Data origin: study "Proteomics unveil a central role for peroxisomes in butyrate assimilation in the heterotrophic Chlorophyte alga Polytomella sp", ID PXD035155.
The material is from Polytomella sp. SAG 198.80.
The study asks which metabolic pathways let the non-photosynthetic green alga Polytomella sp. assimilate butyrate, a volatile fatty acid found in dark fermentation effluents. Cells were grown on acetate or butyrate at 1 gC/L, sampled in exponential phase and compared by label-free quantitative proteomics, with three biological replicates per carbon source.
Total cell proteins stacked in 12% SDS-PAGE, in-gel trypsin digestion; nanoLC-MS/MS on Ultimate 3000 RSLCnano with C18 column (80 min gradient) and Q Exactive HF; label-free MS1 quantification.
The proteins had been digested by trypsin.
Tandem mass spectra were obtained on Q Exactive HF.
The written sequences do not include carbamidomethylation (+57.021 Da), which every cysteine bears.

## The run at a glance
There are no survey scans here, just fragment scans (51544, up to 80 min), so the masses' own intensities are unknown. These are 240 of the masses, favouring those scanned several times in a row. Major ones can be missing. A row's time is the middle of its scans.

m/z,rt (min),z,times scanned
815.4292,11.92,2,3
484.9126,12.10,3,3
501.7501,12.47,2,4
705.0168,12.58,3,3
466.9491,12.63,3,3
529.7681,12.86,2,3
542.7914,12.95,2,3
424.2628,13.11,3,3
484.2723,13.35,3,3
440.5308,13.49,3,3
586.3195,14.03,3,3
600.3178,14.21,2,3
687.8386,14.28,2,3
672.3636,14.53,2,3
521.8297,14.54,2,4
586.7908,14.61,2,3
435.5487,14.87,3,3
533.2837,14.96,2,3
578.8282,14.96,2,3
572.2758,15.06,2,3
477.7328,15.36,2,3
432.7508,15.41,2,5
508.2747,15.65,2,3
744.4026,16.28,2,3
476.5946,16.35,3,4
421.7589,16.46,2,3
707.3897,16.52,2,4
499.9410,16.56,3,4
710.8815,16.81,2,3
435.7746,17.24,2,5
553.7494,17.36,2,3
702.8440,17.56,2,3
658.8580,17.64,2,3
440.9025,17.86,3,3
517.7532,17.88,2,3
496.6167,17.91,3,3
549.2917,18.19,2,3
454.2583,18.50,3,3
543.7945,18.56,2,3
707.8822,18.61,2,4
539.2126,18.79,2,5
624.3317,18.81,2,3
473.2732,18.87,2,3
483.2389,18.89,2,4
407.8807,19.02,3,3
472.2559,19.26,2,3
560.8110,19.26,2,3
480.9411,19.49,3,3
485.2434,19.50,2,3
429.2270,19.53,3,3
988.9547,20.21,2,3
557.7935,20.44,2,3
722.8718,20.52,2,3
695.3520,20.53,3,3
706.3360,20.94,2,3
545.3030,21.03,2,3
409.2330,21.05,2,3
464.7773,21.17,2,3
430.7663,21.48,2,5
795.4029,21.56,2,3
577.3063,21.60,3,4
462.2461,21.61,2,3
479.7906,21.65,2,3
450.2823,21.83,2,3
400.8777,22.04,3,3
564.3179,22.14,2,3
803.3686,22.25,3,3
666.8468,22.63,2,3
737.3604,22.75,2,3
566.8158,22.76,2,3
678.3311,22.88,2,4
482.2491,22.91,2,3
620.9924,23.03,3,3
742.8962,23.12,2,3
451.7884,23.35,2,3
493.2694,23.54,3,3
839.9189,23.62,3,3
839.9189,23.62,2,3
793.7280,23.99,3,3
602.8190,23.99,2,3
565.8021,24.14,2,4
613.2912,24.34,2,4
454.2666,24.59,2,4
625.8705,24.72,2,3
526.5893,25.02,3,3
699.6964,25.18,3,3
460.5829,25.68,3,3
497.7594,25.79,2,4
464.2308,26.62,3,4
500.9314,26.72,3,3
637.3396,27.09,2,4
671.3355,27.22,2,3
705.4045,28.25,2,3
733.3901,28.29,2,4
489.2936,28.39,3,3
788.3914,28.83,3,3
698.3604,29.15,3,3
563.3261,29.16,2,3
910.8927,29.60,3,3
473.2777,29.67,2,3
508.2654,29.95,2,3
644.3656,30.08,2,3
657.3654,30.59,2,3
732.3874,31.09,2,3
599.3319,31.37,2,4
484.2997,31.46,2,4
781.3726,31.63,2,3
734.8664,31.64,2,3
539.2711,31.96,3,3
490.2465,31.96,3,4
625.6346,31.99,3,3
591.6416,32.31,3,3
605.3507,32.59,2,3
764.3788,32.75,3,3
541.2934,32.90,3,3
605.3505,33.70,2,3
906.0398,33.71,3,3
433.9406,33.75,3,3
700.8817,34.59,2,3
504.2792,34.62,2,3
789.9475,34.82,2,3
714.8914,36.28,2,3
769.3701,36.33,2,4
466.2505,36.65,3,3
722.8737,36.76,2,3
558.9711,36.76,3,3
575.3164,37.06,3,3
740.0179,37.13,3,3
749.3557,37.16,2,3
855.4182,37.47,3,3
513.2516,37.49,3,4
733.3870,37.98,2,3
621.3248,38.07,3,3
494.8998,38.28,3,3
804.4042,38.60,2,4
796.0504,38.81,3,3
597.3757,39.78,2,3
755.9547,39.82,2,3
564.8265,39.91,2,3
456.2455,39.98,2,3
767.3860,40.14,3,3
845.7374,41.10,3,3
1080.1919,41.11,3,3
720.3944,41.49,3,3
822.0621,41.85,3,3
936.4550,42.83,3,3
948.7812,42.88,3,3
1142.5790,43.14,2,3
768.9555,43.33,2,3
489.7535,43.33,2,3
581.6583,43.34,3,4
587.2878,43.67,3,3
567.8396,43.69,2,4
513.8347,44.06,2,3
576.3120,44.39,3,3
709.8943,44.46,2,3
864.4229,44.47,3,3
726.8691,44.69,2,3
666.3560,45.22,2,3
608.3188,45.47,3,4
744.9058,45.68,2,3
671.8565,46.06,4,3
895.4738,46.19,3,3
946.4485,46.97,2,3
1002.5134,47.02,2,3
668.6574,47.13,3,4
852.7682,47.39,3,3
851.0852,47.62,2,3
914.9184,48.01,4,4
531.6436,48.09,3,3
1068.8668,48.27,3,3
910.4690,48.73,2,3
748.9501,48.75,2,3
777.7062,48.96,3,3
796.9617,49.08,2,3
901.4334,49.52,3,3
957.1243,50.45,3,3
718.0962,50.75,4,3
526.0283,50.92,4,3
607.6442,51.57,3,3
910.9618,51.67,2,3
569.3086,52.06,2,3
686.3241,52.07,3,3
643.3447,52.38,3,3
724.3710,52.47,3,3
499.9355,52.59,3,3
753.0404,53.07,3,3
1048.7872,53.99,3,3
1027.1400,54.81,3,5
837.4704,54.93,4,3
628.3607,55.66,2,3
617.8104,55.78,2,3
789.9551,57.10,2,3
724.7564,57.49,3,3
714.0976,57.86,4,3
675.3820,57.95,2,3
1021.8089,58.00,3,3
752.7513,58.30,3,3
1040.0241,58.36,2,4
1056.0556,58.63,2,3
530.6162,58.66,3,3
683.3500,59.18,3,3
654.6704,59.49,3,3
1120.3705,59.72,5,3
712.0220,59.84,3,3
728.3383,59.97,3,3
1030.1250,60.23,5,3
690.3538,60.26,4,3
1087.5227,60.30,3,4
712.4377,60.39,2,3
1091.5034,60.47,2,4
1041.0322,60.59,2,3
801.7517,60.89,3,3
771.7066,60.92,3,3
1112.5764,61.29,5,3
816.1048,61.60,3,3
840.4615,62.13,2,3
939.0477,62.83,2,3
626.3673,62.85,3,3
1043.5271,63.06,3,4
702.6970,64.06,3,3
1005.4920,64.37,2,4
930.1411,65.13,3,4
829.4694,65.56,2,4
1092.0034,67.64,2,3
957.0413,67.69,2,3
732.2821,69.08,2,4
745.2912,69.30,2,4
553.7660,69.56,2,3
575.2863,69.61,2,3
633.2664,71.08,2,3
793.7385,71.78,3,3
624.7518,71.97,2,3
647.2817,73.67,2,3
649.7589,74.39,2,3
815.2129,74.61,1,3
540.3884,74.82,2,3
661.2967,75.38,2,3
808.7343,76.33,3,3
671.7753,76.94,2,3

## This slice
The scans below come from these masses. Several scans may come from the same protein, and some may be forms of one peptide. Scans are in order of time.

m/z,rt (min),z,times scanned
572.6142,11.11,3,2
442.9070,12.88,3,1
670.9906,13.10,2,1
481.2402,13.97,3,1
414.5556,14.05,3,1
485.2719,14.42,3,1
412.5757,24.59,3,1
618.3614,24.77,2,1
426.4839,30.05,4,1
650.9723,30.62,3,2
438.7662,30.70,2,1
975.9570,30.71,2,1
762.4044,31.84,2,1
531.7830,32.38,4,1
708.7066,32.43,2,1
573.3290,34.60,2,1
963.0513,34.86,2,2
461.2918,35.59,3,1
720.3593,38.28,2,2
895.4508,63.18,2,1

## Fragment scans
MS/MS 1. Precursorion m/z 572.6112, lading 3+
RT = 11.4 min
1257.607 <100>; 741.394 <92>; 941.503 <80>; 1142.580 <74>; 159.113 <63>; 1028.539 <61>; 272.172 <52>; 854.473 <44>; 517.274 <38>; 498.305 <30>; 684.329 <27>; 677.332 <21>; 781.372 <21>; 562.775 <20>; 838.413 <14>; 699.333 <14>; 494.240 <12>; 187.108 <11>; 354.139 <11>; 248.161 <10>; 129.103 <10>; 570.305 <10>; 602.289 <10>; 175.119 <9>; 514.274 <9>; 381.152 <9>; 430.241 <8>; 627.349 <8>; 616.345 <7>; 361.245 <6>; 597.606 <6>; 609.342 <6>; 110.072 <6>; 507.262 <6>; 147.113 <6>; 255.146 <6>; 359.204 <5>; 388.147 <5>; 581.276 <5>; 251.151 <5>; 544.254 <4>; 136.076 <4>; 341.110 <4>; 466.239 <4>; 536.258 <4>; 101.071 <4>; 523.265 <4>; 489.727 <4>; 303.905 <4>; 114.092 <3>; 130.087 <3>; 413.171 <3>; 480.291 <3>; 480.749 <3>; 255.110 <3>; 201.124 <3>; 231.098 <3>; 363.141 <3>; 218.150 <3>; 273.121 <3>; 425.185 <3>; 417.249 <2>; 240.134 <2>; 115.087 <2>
Putative peptide: SVGSQDNSSINEHLTK (very high)
Source protein: Glutaredoxin domain-containing protein (PPAR00522_LOCUS16927, A0A7S0VAP9, Polytomella parva)
Assignments:
- 1257.607: y11
- 741.394: y6
- 941.503: y8
- 1142.580: y10
- 159.113: a2
- 1028.539: y9
- 854.473: y7
- 498.305: y4
- 684.329: y12-H2O^2
- 494.240: internal INEH
- 187.108: b2
- 248.161: y2
- 129.103: y1-H2O
- 381.152: internal NEH
- 627.349: y5
- 361.245: y3
- 609.342: y5-H2O
- 110.072: imm. H
- 147.113: y1
- 388.147: internal GSQD
- 251.151: internal HL
- 101.071: imm. Q
- 130.087: y1-NH3
- 480.291: y4-H2O
- 255.110: internal GSQ-H2O
- 201.124: internal SI
- 363.141: internal NEH-H2O
- 273.121: internal GSQ

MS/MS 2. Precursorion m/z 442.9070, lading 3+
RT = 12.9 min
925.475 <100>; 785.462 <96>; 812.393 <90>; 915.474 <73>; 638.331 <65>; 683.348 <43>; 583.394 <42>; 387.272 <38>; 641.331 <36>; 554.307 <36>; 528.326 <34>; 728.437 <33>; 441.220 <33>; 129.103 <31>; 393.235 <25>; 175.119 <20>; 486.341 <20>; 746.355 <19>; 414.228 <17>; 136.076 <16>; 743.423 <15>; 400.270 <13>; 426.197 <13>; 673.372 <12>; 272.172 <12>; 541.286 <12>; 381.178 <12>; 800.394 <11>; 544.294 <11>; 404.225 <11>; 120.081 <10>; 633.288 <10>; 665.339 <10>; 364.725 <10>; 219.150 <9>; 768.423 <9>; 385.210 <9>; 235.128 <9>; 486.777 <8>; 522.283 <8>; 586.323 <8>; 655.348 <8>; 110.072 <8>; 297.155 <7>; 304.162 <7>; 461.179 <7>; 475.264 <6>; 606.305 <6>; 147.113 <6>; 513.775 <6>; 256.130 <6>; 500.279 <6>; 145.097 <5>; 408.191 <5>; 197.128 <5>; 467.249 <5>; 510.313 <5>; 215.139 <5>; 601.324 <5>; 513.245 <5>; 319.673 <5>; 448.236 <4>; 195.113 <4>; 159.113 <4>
Putative peptide: KSSVLEELHER (very high)
Source protein: SAM-dependent MTase RsmB/NOP-type domain-containing protein (PPAR00522_LOCUS3653, A0A7S0URP6, Polytomella parva)
Assignments:
- 925.475: y7
- 812.393: y6
- 683.348: y5
- 554.307: y4
- 441.220: y3
- 175.119: y1
- 665.339: y5-H2O
- 385.210: b4-NH3
- 110.072: imm. H
- 304.162: y2

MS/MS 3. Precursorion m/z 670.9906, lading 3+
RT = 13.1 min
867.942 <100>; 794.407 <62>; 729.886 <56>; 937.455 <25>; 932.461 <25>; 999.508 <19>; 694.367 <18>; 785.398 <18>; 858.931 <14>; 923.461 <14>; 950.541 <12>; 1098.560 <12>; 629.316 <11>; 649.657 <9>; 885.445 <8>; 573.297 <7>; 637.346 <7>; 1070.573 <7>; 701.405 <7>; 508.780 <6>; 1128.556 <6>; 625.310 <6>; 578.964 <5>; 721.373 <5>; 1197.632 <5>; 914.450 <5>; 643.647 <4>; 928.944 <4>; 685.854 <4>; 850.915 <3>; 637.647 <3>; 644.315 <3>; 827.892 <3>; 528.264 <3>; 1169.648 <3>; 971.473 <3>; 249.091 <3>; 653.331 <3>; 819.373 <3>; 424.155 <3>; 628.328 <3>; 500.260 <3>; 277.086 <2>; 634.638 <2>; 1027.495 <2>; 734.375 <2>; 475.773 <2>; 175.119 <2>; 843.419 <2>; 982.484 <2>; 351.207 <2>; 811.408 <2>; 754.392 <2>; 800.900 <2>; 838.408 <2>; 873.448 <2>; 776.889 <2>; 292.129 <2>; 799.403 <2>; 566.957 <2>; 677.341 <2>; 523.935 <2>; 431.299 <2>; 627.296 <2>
Putative peptide: M(ox)EFEANKELSDREQIR (very high)
Source protein: NADH dehydrogenase [ubiquinone] 1 beta subcomplex subunit 9 (PPAR00522_LOCUS1245, A0A7S0UJY7, Polytomella parva)
Assignments:
- 867.942: y14^2
- 794.407: y13^2
- 729.886: y12^2
- 932.461: y15^2
- 694.367: y11^2
- 785.398: y13-H2O^2
- 858.931: y14-H2O^2
- 923.461: y15-H2O^2
- 649.657: precursor-CH4SO^3
- 885.445: y7-H2O
- 573.297: y9^2
- 637.346: y10^2
- 701.405: y5
- 508.780: y8^2
- 1128.556: y9-NH3
- 578.964: y14^3
- 721.373: y12-NH3^2
- 685.854: y11-NH3^2
- 249.091: a2
- 424.155: b3
- 500.260: y8-NH3^2
- 277.086: b2
- 175.119: y1
- 351.207: y5^2
- 799.403: y6-NH3

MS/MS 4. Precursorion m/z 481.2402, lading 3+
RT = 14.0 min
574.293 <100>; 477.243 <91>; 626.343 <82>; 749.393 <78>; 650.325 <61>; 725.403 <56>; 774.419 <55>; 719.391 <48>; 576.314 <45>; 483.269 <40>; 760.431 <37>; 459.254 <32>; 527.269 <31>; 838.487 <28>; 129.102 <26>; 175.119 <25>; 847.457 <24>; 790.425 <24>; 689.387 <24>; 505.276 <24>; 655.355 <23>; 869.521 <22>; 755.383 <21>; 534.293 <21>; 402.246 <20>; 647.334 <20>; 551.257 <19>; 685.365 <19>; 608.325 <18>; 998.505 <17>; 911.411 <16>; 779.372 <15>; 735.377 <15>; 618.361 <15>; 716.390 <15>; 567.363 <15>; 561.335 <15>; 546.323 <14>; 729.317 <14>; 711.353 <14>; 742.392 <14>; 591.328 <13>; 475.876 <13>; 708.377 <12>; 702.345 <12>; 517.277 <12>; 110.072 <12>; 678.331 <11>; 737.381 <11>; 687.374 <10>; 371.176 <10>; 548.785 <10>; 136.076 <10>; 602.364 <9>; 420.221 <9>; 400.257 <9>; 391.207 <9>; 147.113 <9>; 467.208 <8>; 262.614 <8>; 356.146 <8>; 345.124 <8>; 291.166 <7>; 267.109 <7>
Putative peptide: VCSPCLVVTNHR (very high)
Source protein: SAM-dependent MTase RsmB/NOP-type domain-containing protein (PPAR00522_LOCUS3653, A0A7S0URP6, Polytomella parva)
Assignments:
- 626.343: y5
- 725.403: y6
- 527.269: y4
- 838.487: y7
- 175.119: y1
- 608.325: y5-H2O
- 998.505: y8
- 708.377: y6-NH3
- 110.072: imm. H

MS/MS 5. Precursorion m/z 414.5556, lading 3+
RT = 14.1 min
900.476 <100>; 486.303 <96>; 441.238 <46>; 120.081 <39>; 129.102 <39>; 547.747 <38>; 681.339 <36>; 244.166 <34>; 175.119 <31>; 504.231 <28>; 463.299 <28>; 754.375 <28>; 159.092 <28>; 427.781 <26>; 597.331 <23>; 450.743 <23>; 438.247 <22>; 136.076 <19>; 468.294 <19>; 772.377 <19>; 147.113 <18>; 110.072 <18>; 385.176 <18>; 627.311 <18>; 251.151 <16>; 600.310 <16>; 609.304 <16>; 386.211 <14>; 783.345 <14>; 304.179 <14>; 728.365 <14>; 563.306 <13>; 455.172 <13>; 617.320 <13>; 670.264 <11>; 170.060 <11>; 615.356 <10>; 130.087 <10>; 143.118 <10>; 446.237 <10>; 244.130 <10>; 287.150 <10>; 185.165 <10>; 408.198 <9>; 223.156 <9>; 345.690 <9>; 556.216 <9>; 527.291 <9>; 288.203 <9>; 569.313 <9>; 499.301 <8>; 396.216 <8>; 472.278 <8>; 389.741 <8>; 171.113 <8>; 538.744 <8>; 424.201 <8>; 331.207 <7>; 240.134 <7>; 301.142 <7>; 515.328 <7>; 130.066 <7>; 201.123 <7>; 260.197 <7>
Putative peptide: FRHWEPTIR (very high)
Source protein: NADH dehydrogenase [ubiquinone] 1 beta subcomplex subunit 9 (PPAR00522_LOCUS1245, A0A7S0UJY7, Polytomella parva)
Assignments:
- 486.303: y4
- 441.238: b3
- 120.081: imm. F
- 175.119: y1
- 159.092: imm. W
- 597.331: y5-H2O
- 468.294: y4-H2O
- 110.072: imm. H
- 627.311: b4
- 609.304: b4-H2O
- 304.179: b2
- 615.356: y5
- 287.150: b2-NH3
- 288.203: y2

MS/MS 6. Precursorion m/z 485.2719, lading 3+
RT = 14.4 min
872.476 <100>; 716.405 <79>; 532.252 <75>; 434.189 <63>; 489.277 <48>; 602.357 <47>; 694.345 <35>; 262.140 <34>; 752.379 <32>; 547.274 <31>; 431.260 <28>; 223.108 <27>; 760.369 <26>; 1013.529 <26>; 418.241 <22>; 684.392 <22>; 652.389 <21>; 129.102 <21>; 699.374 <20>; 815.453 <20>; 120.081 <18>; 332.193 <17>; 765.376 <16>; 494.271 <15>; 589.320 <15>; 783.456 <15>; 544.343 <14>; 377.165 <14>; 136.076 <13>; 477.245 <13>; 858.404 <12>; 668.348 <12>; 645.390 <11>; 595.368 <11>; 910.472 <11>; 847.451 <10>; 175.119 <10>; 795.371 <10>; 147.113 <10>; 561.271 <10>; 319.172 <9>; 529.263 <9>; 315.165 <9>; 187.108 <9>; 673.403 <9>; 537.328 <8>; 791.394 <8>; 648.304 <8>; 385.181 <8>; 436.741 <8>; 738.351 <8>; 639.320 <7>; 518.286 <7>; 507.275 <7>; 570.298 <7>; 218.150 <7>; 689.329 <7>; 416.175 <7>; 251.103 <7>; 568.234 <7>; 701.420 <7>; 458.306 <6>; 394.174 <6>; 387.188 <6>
Putative peptide: KIHDLSDTLVNAK (high)
Source protein: Heme oxygenase (PPAR00522_LOCUS3489, A0A7S0Y954, Polytomella parva)
Assignments:
- 431.260: y4
- 129.102: y1-H2O
- 332.193: y3
- 494.271: b4
- 544.343: y5
- 477.245: b4-NH3
- 645.390: y6
- 910.472: b8
- 847.451: y8
- 147.113: y1
- 315.165: y3-NH3
- 791.394: b7-H2O
- 218.150: y2

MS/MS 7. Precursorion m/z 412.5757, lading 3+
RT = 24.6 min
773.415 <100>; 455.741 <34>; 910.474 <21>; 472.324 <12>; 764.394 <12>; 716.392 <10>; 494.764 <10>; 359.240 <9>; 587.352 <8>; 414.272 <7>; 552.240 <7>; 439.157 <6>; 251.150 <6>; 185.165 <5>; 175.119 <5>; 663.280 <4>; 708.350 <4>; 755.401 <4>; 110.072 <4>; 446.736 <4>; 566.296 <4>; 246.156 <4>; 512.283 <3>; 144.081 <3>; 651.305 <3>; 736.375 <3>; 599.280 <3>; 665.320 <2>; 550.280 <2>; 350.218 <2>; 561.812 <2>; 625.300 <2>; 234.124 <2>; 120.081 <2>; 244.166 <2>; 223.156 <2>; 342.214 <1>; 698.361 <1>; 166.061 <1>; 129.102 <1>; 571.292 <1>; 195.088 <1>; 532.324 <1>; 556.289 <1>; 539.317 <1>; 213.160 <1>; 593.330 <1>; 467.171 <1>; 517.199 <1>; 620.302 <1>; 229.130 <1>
Putative peptide: LVLHGEDLLAR (very high)
Source protein: NADH dehydrogenase [ubiquinone] 1 beta subcomplex subunit 9 (PPAR00522_LOCUS1245, A0A7S0UJY7, Polytomella parva)
Assignments:
- 773.415: y7
- 455.741: y8^2
- 910.474: y8
- 472.324: y4
- 764.394: b7
- 716.392: y6
- 359.240: y3
- 587.352: y5
- 439.157: internal HGED
- 251.150: internal LH
- 185.165: a2
- 175.119: y1
- 755.401: y7-H2O
- 110.072: imm. H
- 446.736: y8-H2O^2
- 246.156: y2
- 512.283: y9^2
- 350.218: internal VLH
- 561.812: y10^2
- 223.156: internal LH-CO
- 342.214: y3-NH3
- 195.088: internal HG
- 213.160: b2
- 229.130: y2-NH3

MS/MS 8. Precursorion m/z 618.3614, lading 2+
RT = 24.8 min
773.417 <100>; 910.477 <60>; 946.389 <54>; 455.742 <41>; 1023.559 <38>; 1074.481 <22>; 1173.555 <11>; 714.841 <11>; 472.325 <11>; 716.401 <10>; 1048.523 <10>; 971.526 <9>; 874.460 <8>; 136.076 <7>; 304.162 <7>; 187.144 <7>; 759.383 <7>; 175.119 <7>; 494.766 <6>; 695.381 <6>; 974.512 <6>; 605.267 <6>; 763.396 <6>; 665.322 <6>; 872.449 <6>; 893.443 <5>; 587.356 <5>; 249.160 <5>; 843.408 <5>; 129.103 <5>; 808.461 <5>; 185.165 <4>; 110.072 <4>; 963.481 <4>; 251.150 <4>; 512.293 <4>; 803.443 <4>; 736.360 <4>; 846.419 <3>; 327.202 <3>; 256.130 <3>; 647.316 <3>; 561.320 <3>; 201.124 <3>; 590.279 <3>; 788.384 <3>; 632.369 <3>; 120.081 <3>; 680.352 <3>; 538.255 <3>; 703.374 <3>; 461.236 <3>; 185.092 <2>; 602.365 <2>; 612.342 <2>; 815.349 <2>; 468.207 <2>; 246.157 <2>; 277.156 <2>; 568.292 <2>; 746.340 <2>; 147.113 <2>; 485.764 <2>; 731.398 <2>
The same neutral mass as scan 7, in a different charge state and at about the same time. Recurring here: that scan's y1, y2, y4, y5, y6, y7, y8 and y8^2.
Putative peptide: LVLHGEDLLAR (very high)
Source protein: NADH dehydrogenase [ubiquinone] 1 beta subcomplex subunit 9 (PPAR00522_LOCUS1245, A0A7S0UJY7, Polytomella parva)
Assignments:
- 773.417: y7
- 910.477: y8
- 455.742: y8^2
- 1023.559: y9
- 472.325: y4
- 716.401: y6
- 175.119: y1
- 893.443: y8-NH3
- 587.356: y5
- 185.165: a2
- 110.072: imm. H
- 251.150: internal LH
- 246.157: y2
Likely interfering peptide: TIPDPSAVKPEDWDER, charge 3, m/z 618.97; its peaks: y2 304.162, y4 605.267, y7 946.389, y8 1074.481, y9 1173.555

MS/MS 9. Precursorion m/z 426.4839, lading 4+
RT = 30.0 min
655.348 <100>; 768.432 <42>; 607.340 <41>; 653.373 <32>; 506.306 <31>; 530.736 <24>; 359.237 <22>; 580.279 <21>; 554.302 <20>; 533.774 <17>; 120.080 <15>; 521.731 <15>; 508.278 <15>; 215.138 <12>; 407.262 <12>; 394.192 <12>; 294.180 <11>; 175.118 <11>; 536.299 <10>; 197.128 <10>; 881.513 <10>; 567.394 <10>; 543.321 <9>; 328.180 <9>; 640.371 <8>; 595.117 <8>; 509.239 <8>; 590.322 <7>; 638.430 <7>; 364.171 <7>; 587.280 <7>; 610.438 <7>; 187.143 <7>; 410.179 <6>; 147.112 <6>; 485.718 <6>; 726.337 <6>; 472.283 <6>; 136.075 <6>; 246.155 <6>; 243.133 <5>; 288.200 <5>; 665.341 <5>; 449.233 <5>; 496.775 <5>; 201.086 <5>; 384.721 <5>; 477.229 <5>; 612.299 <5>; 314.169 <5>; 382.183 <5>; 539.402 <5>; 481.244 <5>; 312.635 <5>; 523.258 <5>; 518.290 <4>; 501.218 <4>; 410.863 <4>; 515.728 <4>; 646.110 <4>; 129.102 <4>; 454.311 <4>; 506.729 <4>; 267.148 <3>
Putative peptide: GTNHVAIELITEHIR (very high)
Source protein: Uridine kinase (PPAR00522_LOCUS6730, A0A7S0YDI1, Polytomella parva)
Assignments:
- 655.348: y5
- 768.432: y6
- 580.279: b6
- 554.302: y4
- 175.118: y1
- 881.513: y7
- 328.180: y5^2
- 509.239: b5
- 410.179: b4
- 288.200: y2
- 496.775: y8-H2O^2
- 384.721: y6^2
- 314.169: internal AIE
- 382.183: a4

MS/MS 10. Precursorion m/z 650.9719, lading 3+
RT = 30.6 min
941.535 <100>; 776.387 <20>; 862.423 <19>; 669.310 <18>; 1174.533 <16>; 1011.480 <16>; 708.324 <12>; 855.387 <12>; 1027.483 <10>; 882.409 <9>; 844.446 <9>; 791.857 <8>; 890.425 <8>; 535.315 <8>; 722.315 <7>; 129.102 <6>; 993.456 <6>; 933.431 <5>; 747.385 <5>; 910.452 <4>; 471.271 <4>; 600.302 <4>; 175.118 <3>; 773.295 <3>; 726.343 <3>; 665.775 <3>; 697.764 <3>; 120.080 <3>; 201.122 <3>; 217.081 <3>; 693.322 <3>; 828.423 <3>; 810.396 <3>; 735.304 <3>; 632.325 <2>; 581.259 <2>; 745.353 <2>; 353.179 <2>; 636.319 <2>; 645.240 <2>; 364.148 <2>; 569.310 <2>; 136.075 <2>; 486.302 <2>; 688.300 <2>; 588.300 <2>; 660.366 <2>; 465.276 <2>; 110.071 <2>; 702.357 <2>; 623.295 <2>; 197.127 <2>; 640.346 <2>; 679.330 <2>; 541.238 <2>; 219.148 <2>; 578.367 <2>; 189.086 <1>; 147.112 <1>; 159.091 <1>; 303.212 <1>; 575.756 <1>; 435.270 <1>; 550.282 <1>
Putative peptide: SEFVGGTVYGVWPQHCK (high)
Source protein: NADH dehydrogenase [ubiquinone] 1 beta subcomplex subunit 9 (PPAR00522_LOCUS1245, A0A7S0UJY7, Polytomella parva)
Assignments:
- 669.310: y5
- 1174.533: y9
- 1011.480: y8
- 855.387: y6
- 129.102: y1-H2O
- 120.080: imm. F
- 217.081: b2
- 364.148: b3
- 136.075: imm. Y
- 110.071: imm. H
- 189.086: a2
- 147.112: y1
- 159.091: imm. W

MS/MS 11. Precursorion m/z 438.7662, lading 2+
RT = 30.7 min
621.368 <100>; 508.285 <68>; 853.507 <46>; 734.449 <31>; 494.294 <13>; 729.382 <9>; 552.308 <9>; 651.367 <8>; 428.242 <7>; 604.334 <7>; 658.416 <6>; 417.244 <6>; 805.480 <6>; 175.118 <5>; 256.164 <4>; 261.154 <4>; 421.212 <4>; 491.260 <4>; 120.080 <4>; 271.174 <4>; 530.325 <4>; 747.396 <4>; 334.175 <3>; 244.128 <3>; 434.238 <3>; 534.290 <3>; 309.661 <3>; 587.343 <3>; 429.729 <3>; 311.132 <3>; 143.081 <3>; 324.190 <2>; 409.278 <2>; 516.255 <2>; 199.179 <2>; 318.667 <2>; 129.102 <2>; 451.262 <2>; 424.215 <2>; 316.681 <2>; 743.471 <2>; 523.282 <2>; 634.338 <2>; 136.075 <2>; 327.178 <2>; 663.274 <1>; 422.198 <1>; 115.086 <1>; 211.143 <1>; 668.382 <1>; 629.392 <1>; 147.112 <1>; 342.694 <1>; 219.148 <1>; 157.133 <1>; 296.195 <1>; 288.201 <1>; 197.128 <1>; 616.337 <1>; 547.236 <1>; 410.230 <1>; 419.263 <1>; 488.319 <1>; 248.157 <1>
Putative peptide: AAILGYLR (very high)
Source protein: Heme oxygenase (PPAR00522_LOCUS3489, A0A7S0Y954, Polytomella parva)
Assignments:
- 621.368: y5
- 508.285: y4
- 734.449: y6
- 805.480: y7
- 175.118: y1
- 256.164: b3
- 491.260: y4-NH3
- 271.174: y2-NH3
- 334.175: internal LGY
- 434.238: y3-NH3
- 143.081: b2
- 451.262: y3
- 136.075: imm. Y
- 115.086: a2
- 288.201: y2

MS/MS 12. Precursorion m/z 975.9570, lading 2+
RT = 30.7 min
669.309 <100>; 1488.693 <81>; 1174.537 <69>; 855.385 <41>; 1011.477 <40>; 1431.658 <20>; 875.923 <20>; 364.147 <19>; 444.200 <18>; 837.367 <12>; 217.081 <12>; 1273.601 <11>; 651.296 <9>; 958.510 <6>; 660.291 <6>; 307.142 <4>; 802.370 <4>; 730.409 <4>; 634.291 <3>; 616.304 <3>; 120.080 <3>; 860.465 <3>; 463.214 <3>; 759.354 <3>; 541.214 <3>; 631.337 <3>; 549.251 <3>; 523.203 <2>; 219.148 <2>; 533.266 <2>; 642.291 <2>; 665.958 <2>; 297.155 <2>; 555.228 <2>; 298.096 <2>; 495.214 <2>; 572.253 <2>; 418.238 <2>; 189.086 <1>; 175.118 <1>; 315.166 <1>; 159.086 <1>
Same neutral mass as scan 10, at another charge and at about the same time. Shared peaks include scan 10's b2, b3, y5, y6, y8 and y9.
Putative peptide: SEFVGGTVYGVWPQHCK (very high)
Source protein: NADH dehydrogenase [ubiquinone] 1 beta subcomplex subunit 9 (PPAR00522_LOCUS1245, A0A7S0UJY7, Polytomella parva)
Assignments:
- 669.309: y5
- 1488.693: y13
- 1174.537: y9
- 855.385: y6
- 1011.477: y8
- 1431.658: y12
- 364.147: b3
- 444.200: y3
- 217.081: b2
- 1273.601: y10
- 660.291: b7-H2O
- 307.142: y2
- 120.080: imm. F
- 463.214: b4
- 759.354: b8-H2O
- 549.251: internal WPQH
- 523.203: internal PQHC
- 555.228: y4-NH3
- 298.096: internal HC
- 572.253: y4
- 189.086: a2
- 315.166: internal VGGT

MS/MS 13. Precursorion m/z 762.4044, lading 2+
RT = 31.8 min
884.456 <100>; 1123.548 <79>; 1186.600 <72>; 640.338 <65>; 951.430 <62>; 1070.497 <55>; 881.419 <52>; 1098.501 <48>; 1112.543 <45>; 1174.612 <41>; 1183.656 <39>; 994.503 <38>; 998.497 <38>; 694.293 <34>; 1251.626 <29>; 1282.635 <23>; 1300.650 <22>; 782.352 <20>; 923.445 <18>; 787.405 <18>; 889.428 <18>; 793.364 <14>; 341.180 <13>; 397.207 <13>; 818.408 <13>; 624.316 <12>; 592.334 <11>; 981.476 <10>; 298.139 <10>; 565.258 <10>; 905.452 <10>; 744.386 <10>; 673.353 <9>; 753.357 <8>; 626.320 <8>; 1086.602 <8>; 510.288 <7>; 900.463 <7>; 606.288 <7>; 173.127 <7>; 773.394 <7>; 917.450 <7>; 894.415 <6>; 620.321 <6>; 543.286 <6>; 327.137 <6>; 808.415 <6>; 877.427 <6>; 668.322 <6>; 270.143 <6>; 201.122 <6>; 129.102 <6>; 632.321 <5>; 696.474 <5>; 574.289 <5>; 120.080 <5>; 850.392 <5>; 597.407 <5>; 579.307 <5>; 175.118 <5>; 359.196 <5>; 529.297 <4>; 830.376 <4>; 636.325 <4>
Putative peptide: TGLKEIVNWSYGR isolated at M+1 (very high)
Source protein: NADH dehydrogenase [ubiquinone] 1 beta subcomplex subunit 9 (PPAR00522_LOCUS1245, A0A7S0UJY7, Polytomella parva)
Assignments:
- 1123.548: y9
- 881.419: y7
- 994.503: y8
- 1251.626: y10
- 782.352: y6
- 626.320: y10^2
- 668.322: y5
- 175.118: y1
- 529.297: b5

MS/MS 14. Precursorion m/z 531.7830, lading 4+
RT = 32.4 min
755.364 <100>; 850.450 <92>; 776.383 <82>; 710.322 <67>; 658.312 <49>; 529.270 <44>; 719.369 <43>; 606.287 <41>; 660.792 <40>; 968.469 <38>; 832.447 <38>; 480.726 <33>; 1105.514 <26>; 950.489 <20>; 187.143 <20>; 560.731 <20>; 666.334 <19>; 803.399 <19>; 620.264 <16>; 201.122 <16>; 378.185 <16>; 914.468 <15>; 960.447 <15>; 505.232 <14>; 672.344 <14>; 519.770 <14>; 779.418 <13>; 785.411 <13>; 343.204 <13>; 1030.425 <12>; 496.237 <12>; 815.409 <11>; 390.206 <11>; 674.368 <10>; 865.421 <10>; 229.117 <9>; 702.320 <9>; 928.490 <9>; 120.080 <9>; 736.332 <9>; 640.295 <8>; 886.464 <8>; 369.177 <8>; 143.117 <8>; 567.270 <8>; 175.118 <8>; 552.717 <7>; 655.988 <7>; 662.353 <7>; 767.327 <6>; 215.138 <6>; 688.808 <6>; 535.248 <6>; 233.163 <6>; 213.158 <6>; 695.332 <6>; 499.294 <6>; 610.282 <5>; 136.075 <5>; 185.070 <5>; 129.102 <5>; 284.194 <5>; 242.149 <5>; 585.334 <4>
Putative peptide: TLQLLEALHHNVPEGEAPR (high)
Source protein: SAM-dependent MTase RsmB/NOP-type domain-containing protein (PPAR00522_LOCUS3653, A0A7S0URP6, Polytomella parva)
Assignments:
- 755.364: y7
- 658.312: y6
- 529.270: y5
- 968.469: y9
- 187.143: a2
- 378.185: y7^2
- 343.204: y3
- 640.295: y6-H2O
- 369.177: y7-H2O^2
- 175.118: y1
- 215.138: b2

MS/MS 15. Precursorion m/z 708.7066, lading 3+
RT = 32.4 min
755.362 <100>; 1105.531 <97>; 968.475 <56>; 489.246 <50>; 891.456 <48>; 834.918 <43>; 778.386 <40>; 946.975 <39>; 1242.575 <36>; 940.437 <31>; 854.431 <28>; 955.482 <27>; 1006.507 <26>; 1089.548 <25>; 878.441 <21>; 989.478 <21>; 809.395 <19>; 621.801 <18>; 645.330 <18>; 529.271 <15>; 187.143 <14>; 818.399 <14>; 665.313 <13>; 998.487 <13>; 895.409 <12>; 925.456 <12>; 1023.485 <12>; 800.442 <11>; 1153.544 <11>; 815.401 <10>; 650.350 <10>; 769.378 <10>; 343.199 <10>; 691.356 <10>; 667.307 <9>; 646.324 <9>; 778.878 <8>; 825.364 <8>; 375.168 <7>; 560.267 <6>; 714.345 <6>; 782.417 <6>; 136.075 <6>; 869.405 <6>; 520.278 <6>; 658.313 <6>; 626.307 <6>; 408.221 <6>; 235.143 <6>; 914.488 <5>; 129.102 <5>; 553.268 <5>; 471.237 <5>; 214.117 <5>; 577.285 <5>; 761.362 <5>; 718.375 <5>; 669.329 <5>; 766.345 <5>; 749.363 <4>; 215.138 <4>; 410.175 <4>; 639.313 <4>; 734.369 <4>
Same neutral mass as scan 14, at another charge and at about the same time. Recurring here: that scan's b2, y5, y6, y7 and y9.
Putative peptide: TLQLLEALHHNVPEGEAPR (very high)
Source protein: SAM-dependent MTase RsmB/NOP-type domain-containing protein (PPAR00522_LOCUS3653, A0A7S0URP6, Polytomella parva)
Assignments:
- 755.362: y7
- 1105.531: y10
- 968.475: y9
- 891.456: b16^2
- 834.918: y15^2
- 778.386: y14^2
- 946.975: y17-NH3^2
- 1242.575: y11
- 854.431: y8
- 955.482: y17^2
- 621.801: y11^2
- 529.271: y5
- 187.143: a2
- 769.378: y14-H2O^2
- 343.199: b3
- 658.313: y6
- 553.268: y10^2
- 214.117: internal NV
- 669.329: y12-H2O^2
- 215.138: b2

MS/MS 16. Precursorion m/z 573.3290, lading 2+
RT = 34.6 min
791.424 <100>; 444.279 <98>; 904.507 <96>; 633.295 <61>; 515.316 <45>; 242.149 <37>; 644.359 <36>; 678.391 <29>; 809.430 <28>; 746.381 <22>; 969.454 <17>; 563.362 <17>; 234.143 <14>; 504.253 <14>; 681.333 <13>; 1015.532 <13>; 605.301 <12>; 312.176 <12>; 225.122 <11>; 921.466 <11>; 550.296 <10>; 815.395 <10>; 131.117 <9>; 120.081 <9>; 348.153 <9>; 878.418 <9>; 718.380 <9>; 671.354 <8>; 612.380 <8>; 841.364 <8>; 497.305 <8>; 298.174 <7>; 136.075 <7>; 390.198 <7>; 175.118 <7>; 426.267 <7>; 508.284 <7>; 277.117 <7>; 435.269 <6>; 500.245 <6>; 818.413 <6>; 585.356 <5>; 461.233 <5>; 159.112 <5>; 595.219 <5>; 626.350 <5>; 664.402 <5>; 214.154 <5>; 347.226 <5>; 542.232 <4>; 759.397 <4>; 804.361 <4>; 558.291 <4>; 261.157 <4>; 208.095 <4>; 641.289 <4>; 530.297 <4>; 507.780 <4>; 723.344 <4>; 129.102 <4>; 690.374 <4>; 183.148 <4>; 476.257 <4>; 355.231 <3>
Putative peptide: LQIFEAPLSK (very high)
Source protein: Heme oxygenase (PPAR00522_LOCUS3489, A0A7S0Y954, Polytomella parva)
Assignments:
- 791.424: y7
- 444.279: y4
- 904.507: y8
- 515.316: y5
- 242.149: b2
- 644.359: y6
- 234.143: y2
- 1015.532: y9-NH3
- 225.122: b2-NH3
- 120.081: imm. F
- 348.153: internal FEA
- 497.305: y5-H2O
- 298.174: internal PLS
- 390.198: internal IFE
- 426.267: y4-H2O
- 277.117: internal FE
- 461.233: internal IFEA
- 626.350: y6-H2O
- 214.154: a2
- 347.226: y3
- 261.157: internal IF
- 507.780: y9-H2O^2
- 129.102: y1-H2O
- 355.231: b3
Likely interfering peptide: ARFEELCMDLFRK, charge 3, m/z 572.28; its peaks: b4 504.253, y4 563.362, b5 633.295, y5 678.391, b6 746.381, y6 809.430, y7 969.454

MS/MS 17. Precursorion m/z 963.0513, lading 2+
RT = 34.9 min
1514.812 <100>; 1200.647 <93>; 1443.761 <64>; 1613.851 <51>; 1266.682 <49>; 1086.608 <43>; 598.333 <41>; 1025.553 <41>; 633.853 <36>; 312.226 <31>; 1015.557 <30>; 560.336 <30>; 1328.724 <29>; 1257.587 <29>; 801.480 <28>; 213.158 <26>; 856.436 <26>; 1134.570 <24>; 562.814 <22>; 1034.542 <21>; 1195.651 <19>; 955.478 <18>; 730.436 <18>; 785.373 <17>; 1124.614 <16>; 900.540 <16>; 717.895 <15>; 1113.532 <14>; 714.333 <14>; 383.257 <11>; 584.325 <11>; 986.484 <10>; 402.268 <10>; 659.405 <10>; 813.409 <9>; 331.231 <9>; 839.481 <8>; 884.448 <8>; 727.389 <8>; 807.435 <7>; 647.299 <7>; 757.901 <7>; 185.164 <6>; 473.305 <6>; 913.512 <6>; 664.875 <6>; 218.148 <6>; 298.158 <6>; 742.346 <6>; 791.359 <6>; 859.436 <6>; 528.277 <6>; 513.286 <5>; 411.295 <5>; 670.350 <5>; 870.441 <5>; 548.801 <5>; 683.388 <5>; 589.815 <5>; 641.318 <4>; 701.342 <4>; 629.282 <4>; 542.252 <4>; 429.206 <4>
Putative peptide: none found

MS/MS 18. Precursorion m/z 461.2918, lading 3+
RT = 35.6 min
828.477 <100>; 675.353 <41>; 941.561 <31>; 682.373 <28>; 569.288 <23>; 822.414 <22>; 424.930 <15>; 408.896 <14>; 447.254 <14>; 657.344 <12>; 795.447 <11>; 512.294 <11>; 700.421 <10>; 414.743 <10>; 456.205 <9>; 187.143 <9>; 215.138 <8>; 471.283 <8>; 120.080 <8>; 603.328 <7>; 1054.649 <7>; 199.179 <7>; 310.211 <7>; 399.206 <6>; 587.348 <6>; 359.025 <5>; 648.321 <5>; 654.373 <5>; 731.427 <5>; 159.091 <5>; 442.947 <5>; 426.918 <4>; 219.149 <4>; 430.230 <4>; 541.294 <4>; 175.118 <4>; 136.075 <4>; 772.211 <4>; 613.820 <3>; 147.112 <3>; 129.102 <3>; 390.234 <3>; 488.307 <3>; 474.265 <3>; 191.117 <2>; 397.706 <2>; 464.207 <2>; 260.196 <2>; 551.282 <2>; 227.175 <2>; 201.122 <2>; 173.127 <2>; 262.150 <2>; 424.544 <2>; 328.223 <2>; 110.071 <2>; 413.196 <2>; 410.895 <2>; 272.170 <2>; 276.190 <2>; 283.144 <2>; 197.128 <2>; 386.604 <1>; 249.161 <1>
Putative peptide: ILTILPKDDILK (very high)
Source protein: Mitochondrial ribosomal protein S16 (PPAR00522_LOCUS285, A0A7S0UIM7, Polytomella parva)
Assignments:
- 828.477: y7
- 941.561: y8
- 682.373: internal PKDDIL
- 569.288: internal PKDDI
- 414.743: y7^2
- 456.205: internal PKDD
- 187.143: y3^2
- 471.283: y8^2
- 603.328: y5
- 1054.649: y9
- 199.179: a2
- 310.211: b3-H2O
- 731.427: y6
- 147.112: y1
- 129.102: y1-H2O
- 488.307: y4
- 260.196: y2
- 227.175: b2
- 328.223: b3

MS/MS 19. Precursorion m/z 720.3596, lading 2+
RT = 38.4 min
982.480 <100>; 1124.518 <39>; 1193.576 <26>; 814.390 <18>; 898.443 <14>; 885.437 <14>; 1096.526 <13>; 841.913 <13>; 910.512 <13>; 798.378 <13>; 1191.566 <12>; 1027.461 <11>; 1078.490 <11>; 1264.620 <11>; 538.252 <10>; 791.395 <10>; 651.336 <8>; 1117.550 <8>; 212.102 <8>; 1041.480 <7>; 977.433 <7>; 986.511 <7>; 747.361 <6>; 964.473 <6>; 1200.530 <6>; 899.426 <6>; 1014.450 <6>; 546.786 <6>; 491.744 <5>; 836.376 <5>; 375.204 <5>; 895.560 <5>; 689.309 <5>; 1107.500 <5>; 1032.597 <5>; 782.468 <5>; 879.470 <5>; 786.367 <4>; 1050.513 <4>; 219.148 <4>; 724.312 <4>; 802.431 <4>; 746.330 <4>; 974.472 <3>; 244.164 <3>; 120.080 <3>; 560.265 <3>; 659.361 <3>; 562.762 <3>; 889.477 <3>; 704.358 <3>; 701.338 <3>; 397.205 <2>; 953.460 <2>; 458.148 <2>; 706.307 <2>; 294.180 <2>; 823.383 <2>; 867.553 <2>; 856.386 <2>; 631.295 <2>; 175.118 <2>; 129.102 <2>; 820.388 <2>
Putative peptide: FVPNPAYIDEFK (very high)
Source protein: NADH dehydrogenase [ubiquinone] 1 beta subcomplex subunit 9 (PPAR00522_LOCUS1245, A0A7S0UJY7, Polytomella parva)
Assignments:
- 982.480: y8
- 1193.576: y10
- 814.390: y6
- 885.437: y7
- 1096.526: y9
- 538.252: y4
- 651.336: y5
- 964.473: y8-H2O
- 491.744: y8^2
- 689.309: internal PAYIDE
- 219.148: a2
- 120.080: imm. F
- 560.265: internal PAYID
- 294.180: y2
- 129.102: y1-H2O

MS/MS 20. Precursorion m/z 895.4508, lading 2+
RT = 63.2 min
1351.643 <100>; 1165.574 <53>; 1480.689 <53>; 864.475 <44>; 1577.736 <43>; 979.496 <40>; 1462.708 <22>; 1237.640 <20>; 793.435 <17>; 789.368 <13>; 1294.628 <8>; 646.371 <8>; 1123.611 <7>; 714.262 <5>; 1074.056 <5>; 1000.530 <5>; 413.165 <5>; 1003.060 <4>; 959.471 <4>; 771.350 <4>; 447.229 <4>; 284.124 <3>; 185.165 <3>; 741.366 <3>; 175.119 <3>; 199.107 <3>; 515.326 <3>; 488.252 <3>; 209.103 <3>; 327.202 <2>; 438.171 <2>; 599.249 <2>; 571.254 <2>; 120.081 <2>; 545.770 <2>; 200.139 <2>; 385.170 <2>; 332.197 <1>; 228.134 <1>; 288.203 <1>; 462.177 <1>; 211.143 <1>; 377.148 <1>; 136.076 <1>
Putative peptide: IVPEGEWDAFMNILR (very high)
Source protein: SAM-dependent MTase RsmB/NOP-type domain-containing protein (PPAR00522_LOCUS3653, A0A7S0URP6, Polytomella parva)
Assignments:
- 1351.643: y11
- 1165.574: y9
- 1480.689: y12
- 864.475: y7
- 1577.736: y13
- 979.496: y8
- 793.435: y6
- 789.368: y13^2
- 1294.628: y10
- 646.371: y5
- 413.165: internal PEGE
- 284.124: internal PEG
- 185.165: a2
- 175.119: y1
- 515.326: y4
- 120.081: imm. F
- 200.139: internal NI-CO
- 228.134: internal NI
- 288.203: y2

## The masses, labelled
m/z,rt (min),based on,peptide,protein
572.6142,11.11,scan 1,SVGSQDNSSINEHLTK,Glutaredoxin domain-containing protein (A0A7S0VAP9)
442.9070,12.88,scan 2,KSSVLEELHER,SAM-dependent MTase RsmB/NOP-type domain-containing protein (A0A7S0URP6)
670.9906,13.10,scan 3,M(ox)EFEANKELSDREQIR,NADH dehydrogenase [ubiquinone] 1 beta subcomplex subunit 9 (A0A7S0UJY7)
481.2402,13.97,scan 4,VCSPCLVVTNHR,SAM-dependent MTase RsmB/NOP-type domain-containing protein (A0A7S0URP6)
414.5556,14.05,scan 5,FRHWEPTIR,NADH dehydrogenase [ubiquinone] 1 beta subcomplex subunit 9 (A0A7S0UJY7)
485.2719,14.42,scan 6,KIHDLSDTLVNAK,Heme oxygenase (A0A7S0Y954)
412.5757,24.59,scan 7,LVLHGEDLLAR,NADH dehydrogenase [ubiquinone] 1 beta subcomplex subunit 9 (A0A7S0UJY7)
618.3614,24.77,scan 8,LVLHGEDLLAR,NADH dehydrogenase [ubiquinone] 1 beta subcomplex subunit 9 (A0A7S0UJY7)
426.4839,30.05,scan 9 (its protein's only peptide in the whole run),GTNHVAIELITEHIR,Uridine kinase (A0A7S0YDI1) (rests on one peptide)
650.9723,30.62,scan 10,SEFVGGTVYGVWPQHCK,NADH dehydrogenase [ubiquinone] 1 beta subcomplex subunit 9 (A0A7S0UJY7)
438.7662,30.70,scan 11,AAILGYLR,Heme oxygenase (A0A7S0Y954)
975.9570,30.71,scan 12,SEFVGGTVYGVWPQHCK,NADH dehydrogenase [ubiquinone] 1 beta subcomplex subunit 9 (A0A7S0UJY7)
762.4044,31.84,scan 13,TGLKEIVNWSYGR isolated at M+1,NADH dehydrogenase [ubiquinone] 1 beta subcomplex subunit 9 (A0A7S0UJY7)
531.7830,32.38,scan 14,TLQLLEALHHNVPEGEAPR,SAM-dependent MTase RsmB/NOP-type domain-containing protein (A0A7S0URP6)
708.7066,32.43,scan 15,TLQLLEALHHNVPEGEAPR,SAM-dependent MTase RsmB/NOP-type domain-containing protein (A0A7S0URP6)
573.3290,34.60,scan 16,LQIFEAPLSK,Heme oxygenase (A0A7S0Y954)
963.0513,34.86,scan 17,unknown,-
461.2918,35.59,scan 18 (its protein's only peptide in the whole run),ILTILPKDDILK,Mitochondrial ribosomal protein S16 (A0A7S0UIM7) (rests on one peptide)
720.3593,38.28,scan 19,FVPNPAYIDEFK,NADH dehydrogenase [ubiquinone] 1 beta subcomplex subunit 9 (A0A7S0UJY7)
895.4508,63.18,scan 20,IVPEGEWDAFMNILR,SAM-dependent MTase RsmB/NOP-type domain-containing protein (A0A7S0URP6)

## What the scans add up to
- Scans 2, 4, 14, 15 and 20: 4 peptides of SAM-dependent MTase RsmB/NOP-type domain-containing protein (PPAR00522_LOCUS3653, A0A7S0URP6, Polytomella parva). These scans cover residues 84-98, 165-175, 218-236 and 259-270 of its 438 residues.
- Scans 3, 5, 7, 8, 10, 12, 13 and 19: 6 peptides of NADH dehydrogenase [ubiquinone] 1 beta subcomplex subunit 9 (PPAR00522_LOCUS1245, A0A7S0UJY7, Polytomella parva). These scans cover residues 21-33, 45-60, 62-98 and 102-113 of its 121 residues.
- Scans 6, 11 and 16: 3 peptides of Heme oxygenase (PPAR00522_LOCUS3489, A0A7S0Y954, Polytomella parva). These scans cover residues 31-43, 81-90 and 231-238 of its 267 residues.